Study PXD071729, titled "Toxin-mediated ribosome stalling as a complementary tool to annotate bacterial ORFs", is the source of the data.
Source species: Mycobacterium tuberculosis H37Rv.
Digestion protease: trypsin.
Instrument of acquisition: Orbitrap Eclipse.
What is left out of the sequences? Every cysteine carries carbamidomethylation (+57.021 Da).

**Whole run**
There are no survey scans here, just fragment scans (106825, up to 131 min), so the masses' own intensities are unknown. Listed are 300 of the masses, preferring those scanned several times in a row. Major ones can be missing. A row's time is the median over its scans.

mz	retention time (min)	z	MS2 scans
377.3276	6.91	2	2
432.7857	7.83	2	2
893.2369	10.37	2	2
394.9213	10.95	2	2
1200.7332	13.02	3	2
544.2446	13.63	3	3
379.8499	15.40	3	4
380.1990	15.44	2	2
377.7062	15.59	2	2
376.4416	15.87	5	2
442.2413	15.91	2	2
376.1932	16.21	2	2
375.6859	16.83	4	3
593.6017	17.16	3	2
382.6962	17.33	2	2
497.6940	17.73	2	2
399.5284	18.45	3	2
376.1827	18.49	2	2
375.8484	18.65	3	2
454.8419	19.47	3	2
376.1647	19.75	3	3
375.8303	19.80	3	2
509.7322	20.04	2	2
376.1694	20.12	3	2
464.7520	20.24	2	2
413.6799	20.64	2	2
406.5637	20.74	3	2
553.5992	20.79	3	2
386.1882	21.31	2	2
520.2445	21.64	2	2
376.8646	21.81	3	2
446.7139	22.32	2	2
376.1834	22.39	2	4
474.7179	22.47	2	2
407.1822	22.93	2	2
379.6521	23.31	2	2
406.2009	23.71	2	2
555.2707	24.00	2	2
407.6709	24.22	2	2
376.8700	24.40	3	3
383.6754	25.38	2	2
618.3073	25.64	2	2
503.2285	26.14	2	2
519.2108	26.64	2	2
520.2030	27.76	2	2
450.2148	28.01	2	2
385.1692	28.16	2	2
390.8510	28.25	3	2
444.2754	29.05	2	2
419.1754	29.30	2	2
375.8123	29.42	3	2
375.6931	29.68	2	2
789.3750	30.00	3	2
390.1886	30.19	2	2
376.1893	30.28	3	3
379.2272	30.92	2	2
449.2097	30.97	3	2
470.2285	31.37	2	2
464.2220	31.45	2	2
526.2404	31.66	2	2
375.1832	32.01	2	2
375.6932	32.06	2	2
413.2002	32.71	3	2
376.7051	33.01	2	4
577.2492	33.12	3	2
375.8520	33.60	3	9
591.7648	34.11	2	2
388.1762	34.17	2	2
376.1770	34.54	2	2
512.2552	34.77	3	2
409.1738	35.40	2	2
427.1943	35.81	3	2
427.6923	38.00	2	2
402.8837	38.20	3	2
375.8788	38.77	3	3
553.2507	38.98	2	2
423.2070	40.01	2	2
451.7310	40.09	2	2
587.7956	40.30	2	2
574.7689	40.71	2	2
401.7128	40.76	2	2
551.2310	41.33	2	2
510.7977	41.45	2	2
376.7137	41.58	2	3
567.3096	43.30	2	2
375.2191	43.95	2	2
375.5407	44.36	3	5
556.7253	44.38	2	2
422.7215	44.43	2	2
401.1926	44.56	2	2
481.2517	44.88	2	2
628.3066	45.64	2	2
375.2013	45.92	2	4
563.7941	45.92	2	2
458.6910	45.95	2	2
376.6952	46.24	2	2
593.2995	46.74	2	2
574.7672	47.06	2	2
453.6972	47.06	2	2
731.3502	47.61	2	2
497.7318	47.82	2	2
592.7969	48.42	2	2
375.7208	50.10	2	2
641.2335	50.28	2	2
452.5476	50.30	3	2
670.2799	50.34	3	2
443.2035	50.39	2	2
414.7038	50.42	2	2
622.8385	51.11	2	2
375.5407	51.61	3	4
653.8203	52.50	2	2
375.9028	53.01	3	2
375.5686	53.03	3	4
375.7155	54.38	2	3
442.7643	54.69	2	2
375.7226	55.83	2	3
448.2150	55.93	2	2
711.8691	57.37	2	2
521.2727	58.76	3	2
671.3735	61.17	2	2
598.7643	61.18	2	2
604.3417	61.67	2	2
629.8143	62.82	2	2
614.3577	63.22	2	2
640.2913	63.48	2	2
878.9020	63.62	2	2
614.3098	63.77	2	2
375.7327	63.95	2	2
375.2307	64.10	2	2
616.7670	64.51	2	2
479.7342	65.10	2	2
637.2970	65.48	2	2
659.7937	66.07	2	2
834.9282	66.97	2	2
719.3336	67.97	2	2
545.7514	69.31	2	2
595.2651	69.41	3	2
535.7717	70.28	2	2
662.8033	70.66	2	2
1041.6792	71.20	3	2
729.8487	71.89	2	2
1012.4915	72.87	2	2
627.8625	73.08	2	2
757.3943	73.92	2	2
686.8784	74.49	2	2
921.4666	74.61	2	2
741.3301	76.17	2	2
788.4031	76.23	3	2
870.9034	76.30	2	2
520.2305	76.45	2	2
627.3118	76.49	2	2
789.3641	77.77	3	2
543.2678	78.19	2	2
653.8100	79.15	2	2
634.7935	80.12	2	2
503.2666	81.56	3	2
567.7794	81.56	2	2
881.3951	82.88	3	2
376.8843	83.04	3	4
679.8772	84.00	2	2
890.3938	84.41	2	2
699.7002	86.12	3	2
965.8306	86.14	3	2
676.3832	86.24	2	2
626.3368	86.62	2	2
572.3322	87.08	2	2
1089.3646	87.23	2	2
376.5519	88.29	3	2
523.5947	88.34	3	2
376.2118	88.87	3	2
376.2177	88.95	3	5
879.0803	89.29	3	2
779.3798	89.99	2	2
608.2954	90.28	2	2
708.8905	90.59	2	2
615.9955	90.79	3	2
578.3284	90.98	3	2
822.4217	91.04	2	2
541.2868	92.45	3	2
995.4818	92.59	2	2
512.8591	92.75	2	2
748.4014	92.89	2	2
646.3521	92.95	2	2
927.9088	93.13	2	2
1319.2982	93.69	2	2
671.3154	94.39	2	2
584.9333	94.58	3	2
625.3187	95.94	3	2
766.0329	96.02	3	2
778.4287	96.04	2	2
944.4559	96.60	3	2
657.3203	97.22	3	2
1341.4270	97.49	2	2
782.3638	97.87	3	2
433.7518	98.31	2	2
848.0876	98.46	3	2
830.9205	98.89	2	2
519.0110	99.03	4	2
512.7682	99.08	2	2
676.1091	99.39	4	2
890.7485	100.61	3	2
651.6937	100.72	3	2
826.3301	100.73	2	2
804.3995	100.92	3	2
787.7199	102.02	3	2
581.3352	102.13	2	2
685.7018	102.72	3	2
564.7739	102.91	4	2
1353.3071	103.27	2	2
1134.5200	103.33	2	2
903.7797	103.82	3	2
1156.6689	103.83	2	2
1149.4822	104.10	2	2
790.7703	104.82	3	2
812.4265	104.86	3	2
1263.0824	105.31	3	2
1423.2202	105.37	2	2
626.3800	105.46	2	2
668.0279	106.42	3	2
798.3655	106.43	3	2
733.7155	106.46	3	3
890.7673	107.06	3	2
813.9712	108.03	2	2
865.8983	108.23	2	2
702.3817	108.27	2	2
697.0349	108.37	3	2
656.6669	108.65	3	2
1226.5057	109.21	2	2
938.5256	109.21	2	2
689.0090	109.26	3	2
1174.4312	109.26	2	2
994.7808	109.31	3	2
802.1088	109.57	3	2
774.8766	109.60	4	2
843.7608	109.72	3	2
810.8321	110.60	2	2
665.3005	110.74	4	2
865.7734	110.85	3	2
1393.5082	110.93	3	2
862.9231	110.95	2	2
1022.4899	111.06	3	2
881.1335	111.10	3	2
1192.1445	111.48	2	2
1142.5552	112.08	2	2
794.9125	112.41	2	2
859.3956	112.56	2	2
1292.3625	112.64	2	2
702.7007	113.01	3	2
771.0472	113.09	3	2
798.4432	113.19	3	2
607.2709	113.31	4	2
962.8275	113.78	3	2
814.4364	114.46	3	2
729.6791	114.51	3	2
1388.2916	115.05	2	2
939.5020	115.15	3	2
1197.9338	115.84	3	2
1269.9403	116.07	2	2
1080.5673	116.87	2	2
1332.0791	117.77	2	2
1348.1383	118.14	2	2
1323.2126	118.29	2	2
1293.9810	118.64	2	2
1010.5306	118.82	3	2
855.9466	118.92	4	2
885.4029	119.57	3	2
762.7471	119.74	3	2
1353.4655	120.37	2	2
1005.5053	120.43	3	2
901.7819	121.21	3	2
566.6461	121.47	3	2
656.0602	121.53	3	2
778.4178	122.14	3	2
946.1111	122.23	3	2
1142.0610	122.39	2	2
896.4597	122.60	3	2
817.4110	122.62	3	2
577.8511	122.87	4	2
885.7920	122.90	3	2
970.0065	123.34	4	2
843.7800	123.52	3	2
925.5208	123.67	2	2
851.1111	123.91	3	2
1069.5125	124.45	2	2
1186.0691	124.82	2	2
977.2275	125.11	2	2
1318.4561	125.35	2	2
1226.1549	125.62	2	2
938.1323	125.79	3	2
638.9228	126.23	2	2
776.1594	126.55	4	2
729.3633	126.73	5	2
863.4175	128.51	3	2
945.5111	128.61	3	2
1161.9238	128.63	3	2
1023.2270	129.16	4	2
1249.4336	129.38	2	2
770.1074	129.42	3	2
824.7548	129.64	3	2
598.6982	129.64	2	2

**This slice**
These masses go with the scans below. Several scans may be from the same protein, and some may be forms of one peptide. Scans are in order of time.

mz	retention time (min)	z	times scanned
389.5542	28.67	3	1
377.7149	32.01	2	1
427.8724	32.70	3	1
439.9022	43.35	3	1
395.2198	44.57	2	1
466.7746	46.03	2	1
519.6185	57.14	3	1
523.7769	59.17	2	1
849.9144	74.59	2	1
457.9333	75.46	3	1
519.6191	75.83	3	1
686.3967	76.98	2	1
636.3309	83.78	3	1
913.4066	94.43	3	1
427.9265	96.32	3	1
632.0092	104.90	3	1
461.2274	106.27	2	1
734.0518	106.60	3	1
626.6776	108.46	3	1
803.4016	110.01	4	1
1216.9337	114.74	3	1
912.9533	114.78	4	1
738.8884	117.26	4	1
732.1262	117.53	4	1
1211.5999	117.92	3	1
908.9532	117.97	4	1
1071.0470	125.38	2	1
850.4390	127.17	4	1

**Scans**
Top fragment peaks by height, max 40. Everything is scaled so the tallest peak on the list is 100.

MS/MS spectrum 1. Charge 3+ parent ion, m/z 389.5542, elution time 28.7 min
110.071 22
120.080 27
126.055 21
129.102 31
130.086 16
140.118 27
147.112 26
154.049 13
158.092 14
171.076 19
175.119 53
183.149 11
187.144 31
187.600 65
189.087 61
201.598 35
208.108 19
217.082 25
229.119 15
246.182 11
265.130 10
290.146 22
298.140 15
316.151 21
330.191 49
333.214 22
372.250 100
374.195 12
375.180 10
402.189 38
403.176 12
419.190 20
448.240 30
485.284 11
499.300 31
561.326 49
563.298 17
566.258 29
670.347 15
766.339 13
Sequence: TGKPLMIHNR - weak, 60%
Assignments:
110.071 22 imm. H
120.080 27 ?
126.055 21 ?
129.102 31 ?
130.086 16 ?
140.118 27 ?
147.112 26 ?
154.049 13 ?
158.092 14 y1-NH3
171.076 19 ?
175.119 53 y1
183.149 11 ?
187.144 31 ?
187.600 65 ?
189.087 61 ?
201.598 35 ?
208.108 19 ?
217.082 25 ?
229.119 15 ?
246.182 11 ?
265.130 10 ?
290.146 22 ?
298.140 15 ?
316.151 21 ?
330.191 49 ?
333.214 22 ?
372.250 100 ?
374.195 12 ?
375.180 10 ?
402.189 38 ?
403.176 12 ?
419.190 20 ?
448.240 30 ?
485.284 11 ?
499.300 31 ?
561.326 49 ?
563.298 17 ?
566.258 29 ?
670.347 15 y5
766.339 13 ?

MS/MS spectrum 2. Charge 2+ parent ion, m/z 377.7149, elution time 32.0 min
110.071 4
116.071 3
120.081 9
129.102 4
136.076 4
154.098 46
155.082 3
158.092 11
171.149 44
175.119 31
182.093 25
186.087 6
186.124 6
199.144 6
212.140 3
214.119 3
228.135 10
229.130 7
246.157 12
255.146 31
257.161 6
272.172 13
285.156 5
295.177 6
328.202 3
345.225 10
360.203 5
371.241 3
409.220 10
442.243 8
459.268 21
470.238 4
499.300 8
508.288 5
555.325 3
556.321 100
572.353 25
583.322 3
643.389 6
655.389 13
Sequence: [Gln->pyro-Glu]-QALNVAR - very strong, 99%
Assignments:
110.071 4 ?
116.071 3 ?
120.081 9 ?
129.102 4 ?
136.076 4 ?
154.098 46 ?
155.082 3 a2
158.092 11 y1-NH3
171.149 44 ?
175.119 31 y1
182.093 25 ?
186.087 6 ?
186.124 6 ?
199.144 6 ?
212.140 3 ?
214.119 3 ?
228.135 10 ?
229.130 7 y2-NH3
246.157 12 y2
255.146 31 ?
257.161 6 ?
272.172 13 ?
285.156 5 internal NVA
295.177 6 ?
328.202 3 y3-NH3
345.225 10 y3
360.203 5 ?
371.241 3 ?
409.220 10 ?
442.243 8 y4-NH3
459.268 21 y4
470.238 4 ?
499.300 8 ?
508.288 5 ?
555.325 3 y5-NH3
556.321 100 ?
572.353 25 y5
583.322 3 ?
643.389 6 y6
655.389 13 ?
Likely also present: VVGGAVPR (2+, m/z 377.73): 199.144: b2 | 272.172: y2 | 371.241: y3 | 499.300: y5 | 556.321: y6 | 655.389: y7

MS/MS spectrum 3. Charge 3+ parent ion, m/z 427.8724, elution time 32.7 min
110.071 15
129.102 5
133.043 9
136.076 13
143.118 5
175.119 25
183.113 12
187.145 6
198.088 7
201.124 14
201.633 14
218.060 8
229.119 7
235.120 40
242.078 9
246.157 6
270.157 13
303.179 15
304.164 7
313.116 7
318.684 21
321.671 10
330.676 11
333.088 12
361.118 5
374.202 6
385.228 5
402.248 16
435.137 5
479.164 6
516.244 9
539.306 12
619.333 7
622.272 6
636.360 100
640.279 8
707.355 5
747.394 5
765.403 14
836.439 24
Sequence: LDGCAEPHVQR - very strong, 99%
Assignments:
110.071 15 imm. H
129.102 5 ?
133.043 9 imm. C(cam)
136.076 13 ?
143.118 5 ?
175.119 25 y1
183.113 12 ?
187.145 6 ?
198.088 7 ?
201.124 14 a2
201.633 14 ?
218.060 8 internal GC
229.119 7 b2
235.120 40 internal PH
242.078 9 ?
246.157 6 ?
270.157 13 y4^2+
303.179 15 y2
304.164 7 ?
313.116 7 ?
318.684 21 y5^2+
321.671 10 ?
330.676 11 ?
333.088 12 internal DGC
361.118 5 internal CAE
374.202 6 y6-H2O^2+
385.228 5 ?
402.248 16 y3
435.137 5 ?
479.164 6 ?
516.244 9 ?
539.306 12 y4
619.333 7 y5-NH3
622.272 6 ?
636.360 100 y5
640.279 8 ?
707.355 5 ?
747.394 5 y6-H2O
765.403 14 y6
836.439 24 y7

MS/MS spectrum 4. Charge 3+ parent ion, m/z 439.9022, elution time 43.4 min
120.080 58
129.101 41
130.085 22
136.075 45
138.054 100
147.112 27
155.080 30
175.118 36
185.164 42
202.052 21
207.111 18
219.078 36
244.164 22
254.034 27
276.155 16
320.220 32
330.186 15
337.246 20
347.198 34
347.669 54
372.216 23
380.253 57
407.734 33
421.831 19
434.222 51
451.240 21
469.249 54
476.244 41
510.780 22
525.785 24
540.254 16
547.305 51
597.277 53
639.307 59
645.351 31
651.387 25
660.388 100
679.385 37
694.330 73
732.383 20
Sequence: AGRPSPLYEATR - strong, 90%
Assignments:
120.080 58 ?
129.101 41 ?
130.085 22 ?
136.075 45 imm. Y
138.054 100 ?
147.112 27 ?
155.080 30 ?
175.118 36 y1
185.164 42 ?
202.052 21 ?
207.111 18 ?
219.078 36 ?
244.164 22 ?
254.034 27 ?
276.155 16 ?
320.220 32 ?
330.186 15 ?
337.246 20 ?
347.198 34 ?
347.669 54 ?
372.216 23 ?
380.253 57 ?
407.734 33 ?
421.831 19 ?
434.222 51 prec-NH3^3+
451.240 21 b5-H2O
469.249 54 b5
476.244 41 y4
510.780 22 ?
525.785 24 ?
540.254 16 ?
547.305 51 ?
597.277 53 ?
639.307 59 y5
645.351 31 ?
651.387 25 a7
660.388 100 ?
679.385 37 b7
694.330 73 ?
732.383 20 ?

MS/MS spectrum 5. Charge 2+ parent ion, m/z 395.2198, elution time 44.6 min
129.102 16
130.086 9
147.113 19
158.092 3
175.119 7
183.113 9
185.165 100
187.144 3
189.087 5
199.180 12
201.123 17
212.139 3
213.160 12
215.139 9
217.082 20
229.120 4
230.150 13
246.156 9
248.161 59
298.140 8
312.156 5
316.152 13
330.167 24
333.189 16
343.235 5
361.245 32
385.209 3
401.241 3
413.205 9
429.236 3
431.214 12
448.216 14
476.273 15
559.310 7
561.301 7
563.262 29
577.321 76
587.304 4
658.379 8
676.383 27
Sequence: IIGMEAR - moderate, 70%; LDEAITK - very weak, 5%
More than one peptide fits the precursor and some of the fragments.
Assignments under the best match:
129.102 16 ?
130.086 9 ?
147.113 19 ?
158.092 3 y1-NH3
175.119 7 y1
183.113 9 ?
185.165 100 ?
187.144 3 ?
189.087 5 ?
199.180 12 a2
201.123 17 ?
212.139 3 ?
213.160 12 ?
215.139 9 ?
217.082 20 ?
229.120 4 ?
230.150 13 ?
246.156 9 y2
248.161 59 ?
298.140 8 ?
312.156 5 ?
316.152 13 ?
330.167 24 y6-NH3^2+
333.189 16 ?
343.235 5 ?
361.245 32 ?
385.209 3 ?
401.241 3 ?
413.205 9 ?
429.236 3 ?
431.214 12 ?
448.216 14 ?
476.273 15 ?
559.310 7 ?
561.301 7 ?
563.262 29 y5
577.321 76 ?
587.304 4 ?
658.379 8 ?
676.383 27 ?
Likely also present: LVTDLTK (2+, m/z 395.24): 147.113: y1 | 213.160: b2 | 248.161: y2 | 361.245: y3 | 429.236: b4 | 476.273: y4 | 577.321: y5 | 676.383: y6

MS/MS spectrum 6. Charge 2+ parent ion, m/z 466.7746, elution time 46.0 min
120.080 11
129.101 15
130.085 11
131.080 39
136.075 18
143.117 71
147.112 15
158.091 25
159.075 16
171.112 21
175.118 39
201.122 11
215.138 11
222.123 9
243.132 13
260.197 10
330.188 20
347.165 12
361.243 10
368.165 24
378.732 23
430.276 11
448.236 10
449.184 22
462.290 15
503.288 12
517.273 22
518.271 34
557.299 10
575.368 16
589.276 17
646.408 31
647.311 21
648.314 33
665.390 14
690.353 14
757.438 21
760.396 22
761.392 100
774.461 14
Sequence: SAQALTTLK - very strong, 99%
Assignments:
120.080 11 ?
129.101 15 y1-H2O
130.085 11 y1-NH3
131.080 39 a2
136.075 18 ?
143.117 71 ?
147.112 15 y1
158.091 25 ?
159.075 16 b2
171.112 21 ?
175.118 39 ?
201.122 11 ?
215.138 11 ?
222.123 9 ?
243.132 13 ?
260.197 10 y2
330.188 20 ?
347.165 12 ?
361.243 10 y3
368.165 24 ?
378.732 23 y7-H2O^2+
430.276 11 ?
448.236 10 ?
449.184 22 ?
462.290 15 y4
503.288 12 ?
517.273 22 ?
518.271 34 ?
557.299 10 ?
575.368 16 y5
589.276 17 ?
646.408 31 y6
647.311 21 ?
648.314 33 ?
665.390 14 ?
690.353 14 ?
757.438 21 y7-NH3
760.396 22 ?
761.392 100 ?
774.461 14 y7

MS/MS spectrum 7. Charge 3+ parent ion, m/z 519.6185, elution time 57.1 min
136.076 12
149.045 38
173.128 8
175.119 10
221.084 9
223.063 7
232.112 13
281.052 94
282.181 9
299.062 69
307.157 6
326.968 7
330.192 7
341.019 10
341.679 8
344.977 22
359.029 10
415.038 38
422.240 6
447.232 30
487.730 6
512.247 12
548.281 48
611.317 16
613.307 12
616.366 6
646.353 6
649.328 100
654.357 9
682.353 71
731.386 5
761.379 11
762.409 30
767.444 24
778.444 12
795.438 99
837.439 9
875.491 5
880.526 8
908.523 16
Sequence: RPEEVALITTSNAR - very strong, 99%
Assignments:
136.076 12 ?
149.045 38 ?
173.128 8 ?
175.119 10 y1
221.084 9 ?
223.063 7 ?
232.112 13 ?
281.052 94 ?
282.181 9 ?
299.062 69 ?
307.157 6 ?
326.968 7 ?
330.192 7 ?
341.019 10 ?
341.679 8 b6^2+
344.977 22 ?
359.029 10 ?
415.038 38 ?
422.240 6 ?
447.232 30 y4
487.730 6 ?
512.247 12 b4
548.281 48 y5
611.317 16 b5
613.307 12 ?
616.366 6 ?
646.353 6 ?
649.328 100 y6
654.357 9 a6
682.353 71 b6
731.386 5 ?
761.379 11 ?
762.409 30 y7
767.444 24 a7
778.444 12 ?
795.438 99 b7
837.439 9 ?
875.491 5 y8
880.526 8 a8
908.523 16 b8

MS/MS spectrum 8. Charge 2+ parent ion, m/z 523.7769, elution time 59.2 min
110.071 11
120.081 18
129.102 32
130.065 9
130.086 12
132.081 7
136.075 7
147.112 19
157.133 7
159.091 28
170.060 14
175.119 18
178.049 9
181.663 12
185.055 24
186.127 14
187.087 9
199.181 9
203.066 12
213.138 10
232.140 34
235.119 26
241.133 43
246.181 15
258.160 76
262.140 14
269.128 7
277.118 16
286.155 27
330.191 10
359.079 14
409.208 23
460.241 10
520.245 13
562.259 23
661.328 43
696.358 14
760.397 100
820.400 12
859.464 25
Sequence: WVVVNTDGR as its M+1 isotope - very strong, 99%
Assignments:
110.071 11 ?
120.081 18 ?
129.102 32 ?
130.065 9 ?
130.086 12 ?
132.081 7 ?
136.075 7 ?
147.112 19 ?
157.133 7 ?
159.091 28 imm. W
170.060 14 ?
175.119 18 y1
178.049 9 ?
181.663 12 ?
185.055 24 ?
186.127 14 ?
187.087 9 ?
199.181 9 ?
203.066 12 ?
213.138 10 ?
232.140 34 y2
235.119 26 ?
241.133 43 ?
246.181 15 ?
258.160 76 a2
262.140 14 ?
269.128 7 ?
277.118 16 ?
286.155 27 b2
330.191 10 ?
359.079 14 ?
409.208 23 ?
460.241 10 ?
520.245 13 ?
562.259 23 y5
661.328 43 y6
696.358 14 ?
760.397 100 y7
820.400 12 ?
859.464 25 y8

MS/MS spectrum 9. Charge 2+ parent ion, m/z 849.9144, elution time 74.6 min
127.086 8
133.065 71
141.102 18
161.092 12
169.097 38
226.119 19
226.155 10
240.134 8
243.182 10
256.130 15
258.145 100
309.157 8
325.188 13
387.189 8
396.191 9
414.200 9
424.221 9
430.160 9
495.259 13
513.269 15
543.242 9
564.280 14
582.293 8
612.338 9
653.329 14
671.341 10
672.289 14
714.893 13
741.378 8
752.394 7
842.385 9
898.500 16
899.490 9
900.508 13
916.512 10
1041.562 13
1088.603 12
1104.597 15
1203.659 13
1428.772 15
Sequence: SAPASSVAVELDGQEPAA - moderate, 65%; SAPASVSAVELDGQEPAA - very weak, 25%
These differ by one swap of neighbours.
Assignments under the best match:
127.086 8 ?
133.065 71 ?
141.102 18 ?
161.092 12 y2
169.097 38 ?
226.119 19 ?
226.155 10 ?
240.134 8 y3-H2O
243.182 10 ?
256.130 15 b3
258.145 100 y3
309.157 8 b4-H2O
325.188 13 ?
387.189 8 y4
396.191 9 b5-H2O
414.200 9 b5
424.221 9 ?
430.160 9 internal DGQE
495.259 13 ?
513.269 15 internal PASSVA
543.242 9 ?
564.280 14 ?
582.293 8 b7-H2O
612.338 9 ?
653.329 14 b8-H2O
671.341 10 b8
672.289 14 ?
714.893 13 ?
741.378 8 ?
752.394 7 b9-H2O
842.385 9 ?
898.500 16 ?
899.490 9 ?
900.508 13 ?
916.512 10 ?
1041.562 13 ?
1088.603 12 ?
1104.597 15 ?
1203.659 13 ?
1428.772 15 ?

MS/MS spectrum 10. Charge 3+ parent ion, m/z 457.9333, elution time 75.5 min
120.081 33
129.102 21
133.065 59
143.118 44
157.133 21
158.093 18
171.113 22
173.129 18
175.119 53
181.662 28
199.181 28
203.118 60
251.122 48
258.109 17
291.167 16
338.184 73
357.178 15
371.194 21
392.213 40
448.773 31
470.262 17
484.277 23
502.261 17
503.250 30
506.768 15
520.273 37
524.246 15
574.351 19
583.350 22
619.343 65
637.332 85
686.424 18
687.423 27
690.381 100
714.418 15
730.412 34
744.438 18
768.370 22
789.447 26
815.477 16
Sequence: LLGAEVVAVQTGSK - very strong, 99%
Assignments:
120.081 33 ?
129.102 21 y1-H2O
133.065 59 ?
143.118 44 ?
157.133 21 ?
158.093 18 ?
171.113 22 ?
173.129 18 ?
175.119 53 ?
181.662 28 ?
199.181 28 a2
203.118 60 ?
251.122 48 ?
258.109 17 internal GAE
291.167 16 y3
338.184 73 ?
357.178 15 internal GAEV
371.194 21 internal LGAE
392.213 40 y4
448.773 31 ?
470.262 17 ?
484.277 23 b5
502.261 17 y5-H2O
503.250 30 y5-NH3
506.768 15 ?
520.273 37 y5
524.246 15 ?
574.351 19 ?
583.350 22 b6
619.343 65 y6
637.332 85 ?
686.424 18 ?
687.423 27 ?
690.381 100 y7
714.418 15 ?
730.412 34 ?
744.438 18 ?
768.370 22 ?
789.447 26 y8
815.477 16 ?

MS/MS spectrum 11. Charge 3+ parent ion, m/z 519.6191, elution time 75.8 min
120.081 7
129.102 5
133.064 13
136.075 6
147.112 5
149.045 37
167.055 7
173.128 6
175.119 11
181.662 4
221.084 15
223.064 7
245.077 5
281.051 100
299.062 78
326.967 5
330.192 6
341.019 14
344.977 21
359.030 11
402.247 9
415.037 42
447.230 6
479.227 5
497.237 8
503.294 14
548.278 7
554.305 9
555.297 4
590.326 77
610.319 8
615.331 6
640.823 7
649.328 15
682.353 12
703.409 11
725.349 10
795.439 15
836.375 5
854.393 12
Same precursor as scan 7, but 19 min later. The peaks in common include that scan's b6, b7, y1, y4, y5 and y6.
Sequence: RPEEVALITTSNAR - strong, 90%
Assignments:
120.081 7 ?
129.102 5 ?
133.064 13 ?
136.075 6 ?
147.112 5 ?
149.045 37 ?
167.055 7 ?
173.128 6 ?
175.119 11 y1
181.662 4 ?
221.084 15 ?
223.064 7 ?
245.077 5 ?
281.051 100 ?
299.062 78 ?
326.967 5 ?
330.192 6 ?
341.019 14 ?
344.977 21 ?
359.030 11 ?
402.247 9 ?
415.037 42 ?
447.230 6 y4
479.227 5 ?
497.237 8 ?
503.294 14 ?
548.278 7 y5
554.305 9 ?
555.297 4 ?
590.326 77 b11-H2O^2+
610.319 8 ?
615.331 6 ?
640.823 7 ?
649.328 15 y6
682.353 12 b6
703.409 11 ?
725.349 10 ?
795.439 15 b7
836.375 5 ?
854.393 12 ?

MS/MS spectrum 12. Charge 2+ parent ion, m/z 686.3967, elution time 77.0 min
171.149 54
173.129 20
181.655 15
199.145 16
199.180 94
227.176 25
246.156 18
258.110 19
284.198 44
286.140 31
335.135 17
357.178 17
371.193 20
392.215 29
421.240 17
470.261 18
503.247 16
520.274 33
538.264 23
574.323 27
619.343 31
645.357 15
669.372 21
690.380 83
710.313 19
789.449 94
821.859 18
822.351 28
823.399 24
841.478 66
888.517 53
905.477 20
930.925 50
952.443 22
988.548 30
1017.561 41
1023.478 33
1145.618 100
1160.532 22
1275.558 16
The same neutral mass as scan 10, at another charge, but 2 min later. Shared peaks include that scan's y4, y5, y6, y7 and y8.
Sequence: LLGAEVVAVQTGSK - very strong, 99%
Assignments:
171.149 54 ?
173.129 20 ?
181.655 15 ?
199.145 16 ?
199.180 94 a2
227.176 25 b2
246.156 18 ?
258.110 19 internal GAE
284.198 44 b3
286.140 31 ?
335.135 17 ?
357.178 17 internal GAEV
371.193 20 internal LGAE
392.215 29 y4
421.240 17 ?
470.261 18 ?
503.247 16 y5-NH3
520.274 33 y5
538.264 23 ?
574.323 27 ?
619.343 31 y6
645.357 15 ?
669.372 21 ?
690.380 83 y7
710.313 19 ?
789.449 94 y8
821.859 18 ?
822.351 28 ?
823.399 24 ?
841.478 66 ?
888.517 53 y9
905.477 20 ?
930.925 50 ?
952.443 22 ?
988.548 30 ?
1017.561 41 y10
1023.478 33 ?
1145.618 100 y12
1160.532 22 ?
1275.558 16 ?
Likely also present: VVSLQQEDHAELGDYEAR (3+, m/z 687.00): 199.145: b2 | 246.156: y2 | 538.264: y4 | 710.313: y6 | 823.399: y7 | 952.443: y8 | 1023.478: y9 | 1160.532: y10 | 1275.558: y11

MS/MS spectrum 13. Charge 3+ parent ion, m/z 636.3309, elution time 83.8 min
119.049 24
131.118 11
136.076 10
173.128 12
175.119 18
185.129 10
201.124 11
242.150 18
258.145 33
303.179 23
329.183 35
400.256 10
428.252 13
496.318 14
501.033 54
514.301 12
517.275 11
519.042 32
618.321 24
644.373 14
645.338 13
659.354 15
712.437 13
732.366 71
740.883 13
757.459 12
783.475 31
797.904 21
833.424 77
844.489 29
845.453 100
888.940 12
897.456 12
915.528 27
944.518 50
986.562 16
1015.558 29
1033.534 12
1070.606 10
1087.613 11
Sequence: LQANYAGRPSPLYEATR - strong, 90%
Assignments:
119.049 24 ?
131.118 11 ?
136.076 10 imm. Y
173.128 12 ?
175.119 18 y1
185.129 10 ?
201.124 11 ?
242.150 18 b2
258.145 33 ?
303.179 23 ?
329.183 35 ?
400.256 10 ?
428.252 13 ?
496.318 14 ?
501.033 54 ?
514.301 12 ?
517.275 11 y9^2+
519.042 32 ?
618.321 24 ?
644.373 14 ?
645.338 13 ?
659.354 15 y12^2+
712.437 13 ?
732.366 71 y13-NH3^2+
740.883 13 y13^2+
757.459 12 ?
783.475 31 ?
797.904 21 y14^2+
833.424 77 y15^2+
844.489 29 ?
845.453 100 ?
888.940 12 y16-NH3^2+
897.456 12 y16^2+
915.528 27 ?
944.518 50 ?
986.562 16 ?
1015.558 29 ?
1033.534 12 y9
1070.606 10 ?
1087.613 11 ?
Likely also present: LATAASIDLAVAR (2+, m/z 636.37): 185.129: b2 | 428.252: b5 | 644.373: y6 | 757.459: y7 | 844.489: y8 | 915.528: y9 | 986.562: y10 | 1087.613: y11

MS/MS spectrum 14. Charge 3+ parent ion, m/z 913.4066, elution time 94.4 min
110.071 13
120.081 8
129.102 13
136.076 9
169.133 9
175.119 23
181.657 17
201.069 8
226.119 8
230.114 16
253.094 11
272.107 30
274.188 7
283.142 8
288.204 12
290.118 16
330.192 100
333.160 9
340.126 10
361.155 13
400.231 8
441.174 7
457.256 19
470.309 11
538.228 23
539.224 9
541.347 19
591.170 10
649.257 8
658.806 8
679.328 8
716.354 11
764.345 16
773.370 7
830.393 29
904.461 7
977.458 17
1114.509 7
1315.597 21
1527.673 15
Sequence: MSAAIAEPTSHDPDSGGHFGGPSGWGGR - strong, 90%
Assignments:
110.071 13 imm. H
120.081 8 imm. F
129.102 13 ?
136.076 9 ?
169.133 9 ?
175.119 23 y1
181.657 17 ?
201.069 8 b2-H2O
226.119 8 ?
230.114 16 internal SAA
253.094 11 ?
272.107 30 b3-H2O
274.188 7 ?
283.142 8 ?
288.204 12 ?
290.118 16 b3
330.192 100 ?
333.160 9 a4
340.126 10 internal SHD
361.155 13 b4
400.231 8 ?
441.174 7 internal TSHD
457.256 19 ?
470.309 11 ?
538.228 23 internal PTSHD
539.224 9 ?
541.347 19 ?
591.170 10 ?
649.257 8 ?
658.806 8 ?
679.328 8 ?
716.354 11 y7
764.345 16 y16^2+
773.370 7 y8
830.393 29 y9
904.461 7 ?
977.458 17 y10
1114.509 7 y11
1315.597 21 y14
1527.673 15 y16

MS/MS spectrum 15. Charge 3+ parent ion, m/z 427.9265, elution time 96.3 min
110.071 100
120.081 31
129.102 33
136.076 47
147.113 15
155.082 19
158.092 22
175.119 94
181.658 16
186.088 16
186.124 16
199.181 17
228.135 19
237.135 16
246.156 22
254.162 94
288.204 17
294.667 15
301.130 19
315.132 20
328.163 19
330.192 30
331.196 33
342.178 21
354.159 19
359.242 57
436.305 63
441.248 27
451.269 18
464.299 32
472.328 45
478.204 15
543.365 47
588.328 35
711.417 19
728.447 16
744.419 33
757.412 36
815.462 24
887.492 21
Sequence: INNVLGQALLAR - very strong, 99%
Assignments:
110.071 100 ?
120.081 31 ?
129.102 33 ?
136.076 47 ?
147.113 15 ?
155.082 19 ?
158.092 22 y1-NH3
175.119 94 y1
181.658 16 ?
186.088 16 ?
186.124 16 ?
199.181 17 ?
228.135 19 b2
237.135 16 ?
246.156 22 y2
254.162 94 ?
288.204 17 ?
294.667 15 ?
301.130 19 ?
315.132 20 ?
328.163 19 internal NNV
330.192 30 ?
331.196 33 ?
342.178 21 b3
354.159 19 ?
359.242 57 y3
436.305 63 ?
441.248 27 b4
451.269 18 ?
464.299 32 ?
472.328 45 y4
478.204 15 ?
543.365 47 y5
588.328 35 ?
711.417 19 y7-NH3
728.447 16 y7
744.419 33 ?
757.412 36 ?
815.462 24 ?
887.492 21 ?
Likely also present: RPPIPGSDAAGVHYLR (4+, m/z 427.23): 254.162: b2 | 288.204: y2 | 451.269: y3 | 464.299: b4 | 588.328: y4 | 744.419: y6

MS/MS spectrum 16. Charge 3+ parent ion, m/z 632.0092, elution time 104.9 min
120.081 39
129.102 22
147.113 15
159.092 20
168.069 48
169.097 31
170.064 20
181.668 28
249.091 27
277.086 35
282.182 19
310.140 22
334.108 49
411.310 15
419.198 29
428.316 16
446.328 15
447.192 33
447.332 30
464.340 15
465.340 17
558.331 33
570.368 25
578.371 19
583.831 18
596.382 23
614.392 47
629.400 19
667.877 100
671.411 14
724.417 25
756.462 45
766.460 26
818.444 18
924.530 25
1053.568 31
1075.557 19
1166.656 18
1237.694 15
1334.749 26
Sequence: M[Oxidation]EGIIPAIESAHAVAGALK - very strong, 99%
Assignments:
120.081 39 ?
129.102 22 y1-H2O
147.113 15 y1
159.092 20 ?
168.069 48 ?
169.097 31 internal PA
170.064 20 ?
181.668 28 ?
249.091 27 a2
277.086 35 b2
282.182 19 internal IPA
310.140 22 ?
334.108 49 b3
411.310 15 ?
419.198 29 a4
428.316 16 ?
446.328 15 ?
447.192 33 b4
447.332 30 ?
464.340 15 ?
465.340 17 ?
558.331 33 ?
570.368 25 ?
578.371 19 ?
583.831 18 y12^2+
596.382 23 ?
614.392 47 ?
629.400 19 y7
667.877 100 y14^2+
671.411 14 ?
724.417 25 y15^2+
756.462 45 ?
766.460 26 y8
818.444 18 ?
924.530 25 y10
1053.568 31 y11
1075.557 19 ?
1166.656 18 y12
1237.694 15 y13
1334.749 26 y14

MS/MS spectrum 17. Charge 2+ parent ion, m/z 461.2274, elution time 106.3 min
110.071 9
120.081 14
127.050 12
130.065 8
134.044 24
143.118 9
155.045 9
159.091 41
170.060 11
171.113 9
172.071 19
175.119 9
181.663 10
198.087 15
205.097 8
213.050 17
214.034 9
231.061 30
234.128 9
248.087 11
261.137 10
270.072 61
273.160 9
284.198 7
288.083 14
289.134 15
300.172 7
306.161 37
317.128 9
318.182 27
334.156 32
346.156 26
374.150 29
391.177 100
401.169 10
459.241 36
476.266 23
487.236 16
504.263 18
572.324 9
Sequence: WFGLLGND - very strong, 99%
Assignments:
110.071 9 ?
120.081 14 imm. F
127.050 12 ?
130.065 8 ?
134.044 24 y1
143.118 9 internal GL-CO
155.045 9 ?
159.091 41 imm. W
170.060 11 ?
171.113 9 internal GL
172.071 19 internal GN
175.119 9 ?
181.663 10 ?
198.087 15 ?
205.097 8 internal FG
213.050 17 ?
214.034 9 ?
231.061 30 y2-NH3
234.128 9 ?
248.087 11 y2
261.137 10 ?
270.072 61 ?
273.160 9 ?
284.198 7 internal GLL
288.083 14 y3-NH3
289.134 15 ?
300.172 7 ?
306.161 37 a2
317.128 9 ?
318.182 27 internal FGL
334.156 32 b2
346.156 26 ?
374.150 29 ?
391.177 100 b3
401.169 10 y4-NH3
459.241 36 ?
476.266 23 a4
487.236 16 ?
504.263 18 b4
572.324 9 ?

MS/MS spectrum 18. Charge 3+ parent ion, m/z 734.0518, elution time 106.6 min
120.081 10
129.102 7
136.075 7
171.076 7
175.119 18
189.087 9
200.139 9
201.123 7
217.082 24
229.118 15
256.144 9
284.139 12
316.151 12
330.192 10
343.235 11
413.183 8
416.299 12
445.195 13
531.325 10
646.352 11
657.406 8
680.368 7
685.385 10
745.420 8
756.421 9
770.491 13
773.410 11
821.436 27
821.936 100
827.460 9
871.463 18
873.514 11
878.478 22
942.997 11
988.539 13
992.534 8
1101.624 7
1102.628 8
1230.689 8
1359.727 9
Sequence: no peptide assigned
Part of the spectrum fits: TDVELPWEQLDKVDDLKR (3+, m/z 733.72): 175.119: y1 | 217.082: b2 | 316.151: b3 | 416.299: y3 | 445.195: b4 | 531.325: y4 | 646.352: y5 | 745.420: y6 | 873.514: y7 | 988.539: y8 | 1101.624: y9

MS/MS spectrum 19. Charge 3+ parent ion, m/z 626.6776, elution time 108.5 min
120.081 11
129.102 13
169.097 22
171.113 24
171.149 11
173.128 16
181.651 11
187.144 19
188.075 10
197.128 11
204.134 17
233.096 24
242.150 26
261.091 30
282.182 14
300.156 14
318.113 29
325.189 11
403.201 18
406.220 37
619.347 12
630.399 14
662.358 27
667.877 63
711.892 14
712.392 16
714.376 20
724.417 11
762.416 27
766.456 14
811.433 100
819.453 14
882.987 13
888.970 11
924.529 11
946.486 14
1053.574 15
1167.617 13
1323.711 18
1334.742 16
Compared with scan 16, the neutral mass is about 15.99 Da lighter. The peaks in common include scan 16's y8, y10, y11, y14, y14^2+ and y15^2+. Moved by the same mass: that scan's b2 to 261.091, b3 to 318.113.
Sequence: MEGIIPAIESAHAVAGALK - strong, 90%
Assignments:
120.081 11 ?
129.102 13 y1-H2O
169.097 22 ?
171.113 24 ?
171.149 11 ?
173.128 16 ?
181.651 11 ?
187.144 19 ?
188.075 10 ?
197.128 11 ?
204.134 17 ?
233.096 24 a2
242.150 26 internal AVA
261.091 30 b2
282.182 14 internal IPA
300.156 14 internal EGI
318.113 29 b3
325.189 11 ?
403.201 18 ?
406.220 37 ?
619.347 12 y13^2+
630.399 14 ?
662.358 27 ?
667.877 63 y14^2+
711.892 14 ?
712.392 16 ?
714.376 20 ?
724.417 11 y15^2+
762.416 27 ?
766.456 14 y8
811.433 100 ?
819.453 14 ?
882.987 13 ?
888.970 11 ?
924.529 11 y10
946.486 14 ?
1053.574 15 y11
1167.617 13 ?
1323.711 18 ?
1334.742 16 y14

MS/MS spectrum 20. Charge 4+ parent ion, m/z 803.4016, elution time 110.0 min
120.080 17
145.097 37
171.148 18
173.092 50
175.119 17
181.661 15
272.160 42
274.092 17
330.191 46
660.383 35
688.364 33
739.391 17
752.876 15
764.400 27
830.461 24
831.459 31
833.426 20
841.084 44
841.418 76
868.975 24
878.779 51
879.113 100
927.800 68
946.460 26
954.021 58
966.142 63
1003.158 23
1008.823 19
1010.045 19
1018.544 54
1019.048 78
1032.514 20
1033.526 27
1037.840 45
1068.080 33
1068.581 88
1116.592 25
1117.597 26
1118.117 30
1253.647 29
Relative to scan 13, the neutral mass is about 1303.61 Da heavier. Shared peaks include that scan's y1, y9 and y15^2+.
Sequence: VSQDFLDDLDRLQANYAGRPSPLYEATR - strong, 90%
Assignments:
120.080 17 imm. F
145.097 37 ?
171.148 18 ?
173.092 50 ?
175.119 17 y1
181.661 15 ?
272.160 42 ?
274.092 17 ?
330.191 46 ?
660.383 35 ?
688.364 33 y18^3+
739.391 17 ?
752.876 15 ?
764.400 27 y20^3+
830.461 24 ?
831.459 31 ?
833.426 20 y15^2+
841.084 44 y22^3+
841.418 76 y22^3+ isotope
868.975 24 ?
878.779 51 y23^3+
879.113 100 y23^3+ isotope
927.800 68 y24^3+
946.460 26 ?
954.021 58 ?
966.142 63 y25^3+
1003.158 23 ?
1008.823 19 y26^3+
1010.045 19 ?
1018.544 54 ?
1019.048 78 ?
1032.514 20 ?
1033.526 27 y9
1037.840 45 y27^3+
1068.080 33 ?
1068.581 88 ?
1116.592 25 ?
1117.597 26 ?
1118.117 30 ?
1253.647 29 ?

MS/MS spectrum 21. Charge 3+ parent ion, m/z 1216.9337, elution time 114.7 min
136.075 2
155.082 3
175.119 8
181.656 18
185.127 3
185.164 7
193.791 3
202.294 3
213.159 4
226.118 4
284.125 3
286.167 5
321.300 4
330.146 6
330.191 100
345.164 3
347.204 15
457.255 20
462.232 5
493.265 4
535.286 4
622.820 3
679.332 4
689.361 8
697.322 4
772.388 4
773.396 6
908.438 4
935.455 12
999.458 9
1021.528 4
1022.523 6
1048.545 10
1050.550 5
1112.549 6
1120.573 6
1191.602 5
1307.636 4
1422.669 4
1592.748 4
Sequence: VIAETGAGQHGVATATACALLGLDCVIYM[Oxidation]GGIDTAR - strong, 90%
Assignments:
136.075 2 imm. Y
155.082 3 ?
175.119 8 y1
181.656 18 ?
185.127 3 ?
185.164 7 a2
193.791 3 ?
202.294 3 ?
213.159 4 b2
226.118 4 ?
284.125 3 ?
286.167 5 ?
321.300 4 ?
330.146 6 ?
330.191 100 ?
345.164 3 ?
347.204 15 y3
457.255 20 ?
462.232 5 y4
493.265 4 ?
535.286 4 ?
622.820 3 ?
679.332 4 ?
689.361 8 y7
697.322 4 ?
772.388 4 ?
773.396 6 ?
908.438 4 ?
935.455 12 y9-CH4SO
999.458 9 y9
1021.528 4 ?
1022.523 6 ?
1048.545 10 y10-CH4SO
1050.550 5 ?
1112.549 6 y10
1120.573 6 b12
1191.602 5 b13
1307.636 4 y12-CH4SO
1422.669 4 y13-CH4SO
1592.748 4 ?

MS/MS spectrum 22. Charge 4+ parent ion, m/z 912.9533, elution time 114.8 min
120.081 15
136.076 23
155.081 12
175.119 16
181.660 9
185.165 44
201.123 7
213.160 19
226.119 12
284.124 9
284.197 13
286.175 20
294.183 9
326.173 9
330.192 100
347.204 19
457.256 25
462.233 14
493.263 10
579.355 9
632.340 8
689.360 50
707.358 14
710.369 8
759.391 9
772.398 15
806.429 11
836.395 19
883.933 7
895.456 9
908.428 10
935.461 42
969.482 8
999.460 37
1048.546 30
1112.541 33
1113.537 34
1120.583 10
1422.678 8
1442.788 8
The same neutral mass as scan 21, at another charge and at about the same time. Recurring here: scan 21's b2, b12, y1, y3, y4, y7, y9 and y10.
Sequence: VIAETGAGQHGVATATACALLGLDCVIYM[Oxidation]GGIDTAR - strong, 90%
Assignments:
120.081 15 ?
136.076 23 imm. Y
155.081 12 ?
175.119 16 y1
181.660 9 ?
185.165 44 a2
201.123 7 ?
213.160 19 b2
226.119 12 ?
284.124 9 ?
284.197 13 b3
286.175 20 ?
294.183 9 ?
326.173 9 ?
330.192 100 ?
347.204 19 y3
457.256 25 ?
462.233 14 y4
493.263 10 ?
579.355 9 ?
632.340 8 y6
689.360 50 y7
707.358 14 ?
710.369 8 ?
759.391 9 b17-H2O^2+
772.398 15 y8-CH4SO
806.429 11 ?
836.395 19 y8
883.933 7 b19^2+
895.456 9 ?
908.428 10 ?
935.461 42 y9-CH4SO
969.482 8 ?
999.460 37 y9
1048.546 30 y10-CH4SO
1112.541 33 y10
1113.537 34 y10 isotope
1120.583 10 b12
1422.678 8 y13-CH4SO
1442.788 8 ?

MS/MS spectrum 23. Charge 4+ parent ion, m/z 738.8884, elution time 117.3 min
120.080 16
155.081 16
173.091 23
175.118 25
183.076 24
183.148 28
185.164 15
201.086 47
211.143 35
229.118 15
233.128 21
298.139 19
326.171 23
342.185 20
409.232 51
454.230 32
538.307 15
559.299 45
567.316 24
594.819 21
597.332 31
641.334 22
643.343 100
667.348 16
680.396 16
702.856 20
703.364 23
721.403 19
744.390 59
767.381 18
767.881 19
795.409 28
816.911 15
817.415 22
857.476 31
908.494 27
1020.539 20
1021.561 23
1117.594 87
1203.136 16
Sequence: EAVPLMPVEQLLVETDAPYLTPHPHR - very strong, 99%
Assignments:
120.080 16 ?
155.081 16 ?
173.091 23 a2
175.118 25 y1
183.076 24 b2-H2O
183.148 28 internal PL-CO
185.164 15 ?
201.086 47 b2
211.143 35 internal PL
229.118 15 internal VE
233.128 21 ?
298.139 19 ?
326.171 23 internal PVE
342.185 20 internal PLM
409.232 51 y3
454.230 32 internal PVEQ
538.307 15 internal PLMPV
559.299 45 y9^2+
567.316 24 internal PVEQL
594.819 21 y10^2+
597.332 31 ?
641.334 22 b6
643.343 100 y5
667.348 16 internal PLMPVE
680.396 16 internal PVEQLL
702.856 20 y12^2+
703.364 23 y12^2+ isotope
721.403 19 ?
744.390 59 y6
767.381 18 y13^2+
767.881 19 y13^2+ isotope
795.409 28 ?
816.911 15 y14^2+
817.415 22 y14^2+ isotope
857.476 31 y7
908.494 27 ?
1020.539 20 y8
1021.561 23 ?
1117.594 87 y9
1203.136 16 ?

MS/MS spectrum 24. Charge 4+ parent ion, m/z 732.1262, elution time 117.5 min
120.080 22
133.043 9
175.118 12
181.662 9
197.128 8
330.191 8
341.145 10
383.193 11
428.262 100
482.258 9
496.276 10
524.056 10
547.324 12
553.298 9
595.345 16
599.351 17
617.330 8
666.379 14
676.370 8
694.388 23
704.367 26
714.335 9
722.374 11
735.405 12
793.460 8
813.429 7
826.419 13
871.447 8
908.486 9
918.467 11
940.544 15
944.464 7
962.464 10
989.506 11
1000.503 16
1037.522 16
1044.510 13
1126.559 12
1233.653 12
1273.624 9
Sequence: LPDAVVACVGGGSNAIGIFHAFLDDPGVR as its M+1 isotope - strong, 90%
Assignments:
120.080 22 imm. F
133.043 9 imm. C(cam)
175.118 12 y1
181.662 9 ?
197.128 8 ?
330.191 8 ?
341.145 10 ?
383.193 11 internal PDAV
428.262 100 y4
482.258 9 internal PDAVV
496.276 10 b5
524.056 10 ?
547.324 12 ?
553.298 9 internal PDAVVA
595.345 16 b6
599.351 17 ?
617.330 8 ?
666.379 14 b7
676.370 8 ?
694.388 23 ?
704.367 26 ?
714.335 9 ?
722.374 11 y13^2+
735.405 12 ?
793.460 8 ?
813.429 7 ?
826.419 13 b8
871.447 8 y16^2+
908.486 9 ?
918.467 11 y8
940.544 15 ?
944.464 7 ?
962.464 10 ?
989.506 11 y9
1000.503 16 y20^2+
1037.522 16 ?
1044.510 13 ?
1126.559 12 y10
1233.653 12 ?
1273.624 9 y11

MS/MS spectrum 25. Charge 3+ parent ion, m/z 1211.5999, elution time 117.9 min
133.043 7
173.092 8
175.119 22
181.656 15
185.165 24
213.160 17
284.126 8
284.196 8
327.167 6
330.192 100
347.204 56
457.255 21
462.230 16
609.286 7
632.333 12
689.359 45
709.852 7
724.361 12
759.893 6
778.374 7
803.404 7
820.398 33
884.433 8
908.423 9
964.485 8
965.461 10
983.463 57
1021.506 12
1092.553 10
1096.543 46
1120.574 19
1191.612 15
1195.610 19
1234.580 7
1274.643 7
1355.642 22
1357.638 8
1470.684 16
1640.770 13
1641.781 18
Relative to scan 21, this peptide measures about 16.00 Da lighter. Recurring here: scan 21's b2, b12, b13, y1, y3, y4 and y7. Moved by the same mass: scan 21's y9 to 983.463, y10 to 1096.543.
Sequence: VIAETGAGQHGVATATACALLGLDCVIYMGGIDTAR - very strong, 99%
Assignments:
133.043 7 imm. C(cam)
173.092 8 internal AT
175.119 22 y1
181.656 15 ?
185.165 24 a2
213.160 17 b2
284.126 8 ?
284.196 8 b3
327.167 6 ?
330.192 100 ?
347.204 56 y3
457.255 21 ?
462.230 16 y4
609.286 7 ?
632.333 12 y6
689.359 45 y7
709.852 7 ?
724.361 12 b16-NH3^2+
759.893 6 ?
778.374 7 ?
803.404 7 ?
820.398 33 y8
884.433 8 ?
908.423 9 ?
964.485 8 b10
965.461 10 y9-H2O
983.463 57 y9
1021.506 12 b11
1092.553 10 ?
1096.543 46 y10
1120.574 19 b12
1191.612 15 b13
1195.610 19 y11
1234.580 7 ?
1274.643 7 b14-H2O
1355.642 22 y12
1357.638 8 ?
1470.684 16 y13
1640.770 13 y15
1641.781 18 y15 isotope

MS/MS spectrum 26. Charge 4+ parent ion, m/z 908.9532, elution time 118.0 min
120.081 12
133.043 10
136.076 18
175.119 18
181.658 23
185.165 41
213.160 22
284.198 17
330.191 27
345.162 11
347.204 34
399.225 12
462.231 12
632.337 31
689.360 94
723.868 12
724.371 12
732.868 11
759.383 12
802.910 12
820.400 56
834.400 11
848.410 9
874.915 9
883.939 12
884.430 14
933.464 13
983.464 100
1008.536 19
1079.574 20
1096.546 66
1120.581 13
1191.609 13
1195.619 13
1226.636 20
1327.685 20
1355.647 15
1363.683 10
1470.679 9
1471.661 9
The same neutral mass as scan 25, in a different charge state and at about the same time. Shared peaks include that scan's y6, y7, y8, y9, y10, y11, y12 and y13.
Sequence: VIAETGAGQHGVATATACALLGLDCVIYMGGIDTAR - very strong, 99%
Assignments:
120.081 12 ?
133.043 10 imm. C(cam)
136.076 18 imm. Y
175.119 18 y1
181.658 23 ?
185.165 41 a2
213.160 22 b2
284.198 17 b3
330.191 27 ?
345.162 11 internal CAL
347.204 34 y3
399.225 12 internal LGLD
462.231 12 y4
632.337 31 y6
689.360 94 y7
723.868 12 b16-H2O^2+
724.371 12 b16-NH3^2+
732.868 11 ?
759.383 12 b17-H2O^2+
802.910 12 ?
820.400 56 y8
834.400 11 ?
848.410 9 b18^2+
874.915 9 ?
883.939 12 ?
884.430 14 ?
933.464 13 ?
983.464 100 y9
1008.536 19 ?
1079.574 20 ?
1096.546 66 y10
1120.581 13 b12
1191.609 13 b13
1195.619 13 y11
1226.636 20 ?
1327.685 20 ?
1355.647 15 y12
1363.683 10 ?
1470.679 9 y13
1471.661 9 ?
Likely also present: GLITEVGTDADTGAVTFATTELFLER (3+, m/z 909.80): 1008.536: y8 | 1079.574: y9 | 1226.636: y10 | 1327.685: y11

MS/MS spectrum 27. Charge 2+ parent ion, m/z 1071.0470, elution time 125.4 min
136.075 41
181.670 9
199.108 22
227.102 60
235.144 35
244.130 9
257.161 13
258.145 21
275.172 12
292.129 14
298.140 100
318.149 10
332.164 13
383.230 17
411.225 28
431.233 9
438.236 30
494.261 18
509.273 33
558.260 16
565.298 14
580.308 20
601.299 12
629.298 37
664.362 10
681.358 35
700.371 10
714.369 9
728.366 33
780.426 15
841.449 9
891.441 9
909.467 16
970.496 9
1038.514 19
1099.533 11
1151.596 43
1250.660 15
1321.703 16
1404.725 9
Sequence: YVPEALM[Oxidation]AVIEEVTAAYQK - very strong, 99%
Assignments:
136.075 41 imm. Y
181.670 9 ?
199.108 22 internal PE-CO
227.102 60 internal PE
235.144 35 a2
244.130 9 internal TAA
257.161 13 y2-H2O
258.145 21 y2-NH3
275.172 12 y2
292.129 14 internal YQ
298.140 100 internal PEA
318.149 10 internal M[Oxidation]AV
332.164 13 internal ALM[Oxidation]
383.230 17 ?
411.225 28 internal PEAL
431.233 9 internal LM[Oxidation]AV
438.236 30 y3
494.261 18 ?
509.273 33 y4
558.260 16 internal PEALM[Oxidation]
565.298 14 ?
580.308 20 y5
601.299 12 ?
629.298 37 internal PEALM[Oxidation]A
664.362 10 ?
681.358 35 y6
700.371 10 ?
714.369 9 ?
728.366 33 ?
780.426 15 y7
841.449 9 ?
891.441 9 ?
909.467 16 y8
970.496 9 ?
1038.514 19 y9
1099.533 11 ?
1151.596 43 y10
1250.660 15 y11
1321.703 16 y12
1404.725 9 ?

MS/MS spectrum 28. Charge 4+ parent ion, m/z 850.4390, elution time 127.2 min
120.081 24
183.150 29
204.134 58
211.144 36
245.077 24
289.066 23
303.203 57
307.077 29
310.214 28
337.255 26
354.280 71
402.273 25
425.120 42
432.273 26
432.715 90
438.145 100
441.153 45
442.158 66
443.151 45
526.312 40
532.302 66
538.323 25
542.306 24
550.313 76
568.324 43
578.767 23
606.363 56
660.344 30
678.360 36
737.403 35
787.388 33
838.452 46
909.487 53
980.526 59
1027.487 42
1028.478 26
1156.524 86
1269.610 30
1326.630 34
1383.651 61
Sequence: none found
Part of the spectrum fits: AAVQRPSSDDELGGPASPLVLDEIAATMGFVVGK (4+, m/z 850.19): 204.134: y2 | 303.203: y3 | 402.273: y4 | 526.312: b5 | 606.363: y6 | 737.403: y7 | 838.452: y8 | 909.487: y9 | 980.526: y10 | 1027.487: b10 | 1156.524: b11 | 1269.610: b12 | 1326.630: b13 | 1383.651: b14

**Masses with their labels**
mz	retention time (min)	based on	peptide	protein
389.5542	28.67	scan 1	TGKPLMIHNR (uncertain)	tatD, if the peptide is right
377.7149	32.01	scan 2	[Gln->pyro-Glu]-QALNVAR	trpB
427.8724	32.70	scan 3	LDGCAEPHVQR	tatD
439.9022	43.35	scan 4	AGRPSPLYEATR	trpB
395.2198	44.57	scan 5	IIGMEAR (uncertain)	trpB, if the peptide is right
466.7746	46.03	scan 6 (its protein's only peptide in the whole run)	SAQALTTLK	moeB2 (rests on one peptide)
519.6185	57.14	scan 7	RPEEVALITTSNAR	tatD
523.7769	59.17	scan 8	WVVVNTDGR as its M+1 isotope	Probable conserved transmembrane protein (P96235)
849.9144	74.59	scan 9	SAPASSVAVELDGQEPAA (uncertain)	Probable conserved transmembrane protein (P96235), if the peptide is right
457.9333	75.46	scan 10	LLGAEVVAVQTGSK	trpB
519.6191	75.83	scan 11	RPEEVALITTSNAR	tatD
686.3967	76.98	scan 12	LLGAEVVAVQTGSK	trpB
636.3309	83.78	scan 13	LQANYAGRPSPLYEATR	trpB
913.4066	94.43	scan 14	MSAAIAEPTSHDPDSGGHFGGPSGWGGR	trpB
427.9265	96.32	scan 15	INNVLGQALLAR	trpB
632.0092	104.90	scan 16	M[Oxidation]EGIIPAIESAHAVAGALK	trpB
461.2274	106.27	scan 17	WFGLLGND	trpB
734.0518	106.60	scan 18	no label	-
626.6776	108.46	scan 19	MEGIIPAIESAHAVAGALK	trpB
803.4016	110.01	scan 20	VSQDFLDDLDRLQANYAGRPSPLYEATR	trpB
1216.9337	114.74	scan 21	VIAETGAGQHGVATATACALLGLDCVIYM[Oxidation]GGIDTAR	trpB
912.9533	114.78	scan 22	VIAETGAGQHGVATATACALLGLDCVIYM[Oxidation]GGIDTAR	trpB
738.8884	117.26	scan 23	EAVPLMPVEQLLVETDAPYLTPHPHR	tatD
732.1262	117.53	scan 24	LPDAVVACVGGGSNAIGIFHAFLDDPGVR as its M+1 isotope	trpB
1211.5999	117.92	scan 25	VIAETGAGQHGVATATACALLGLDCVIYMGGIDTAR	trpB
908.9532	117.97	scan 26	VIAETGAGQHGVATATACALLGLDCVIYMGGIDTAR	trpB
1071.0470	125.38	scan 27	YVPEALM[Oxidation]AVIEEVTAAYQK	trpB
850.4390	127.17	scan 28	no label	-

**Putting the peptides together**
- Scans 2, 4, 10, 12, 13, 14, 15, 16, 17, 19, 20, 21, 22, 24, 25, 26 and 27: 12 peptides of Tryptophan synthase beta chain (trpB, P9WFX9). These scans cover residues 12-58, 61-88, 113-124, 131-173, 176-189, 248-276, 367-385 and 414-421 of its 421 residues. Scan 5 may belong here too.
- Scans 3, 7, 11 and 23: 3 peptides of Uncharacterized metal-dependent hydrolase TatD (tatD, O08343). These scans cover residues 104-114, 193-218 and 241-254 of its 264 residues. Scan 1 may belong here too.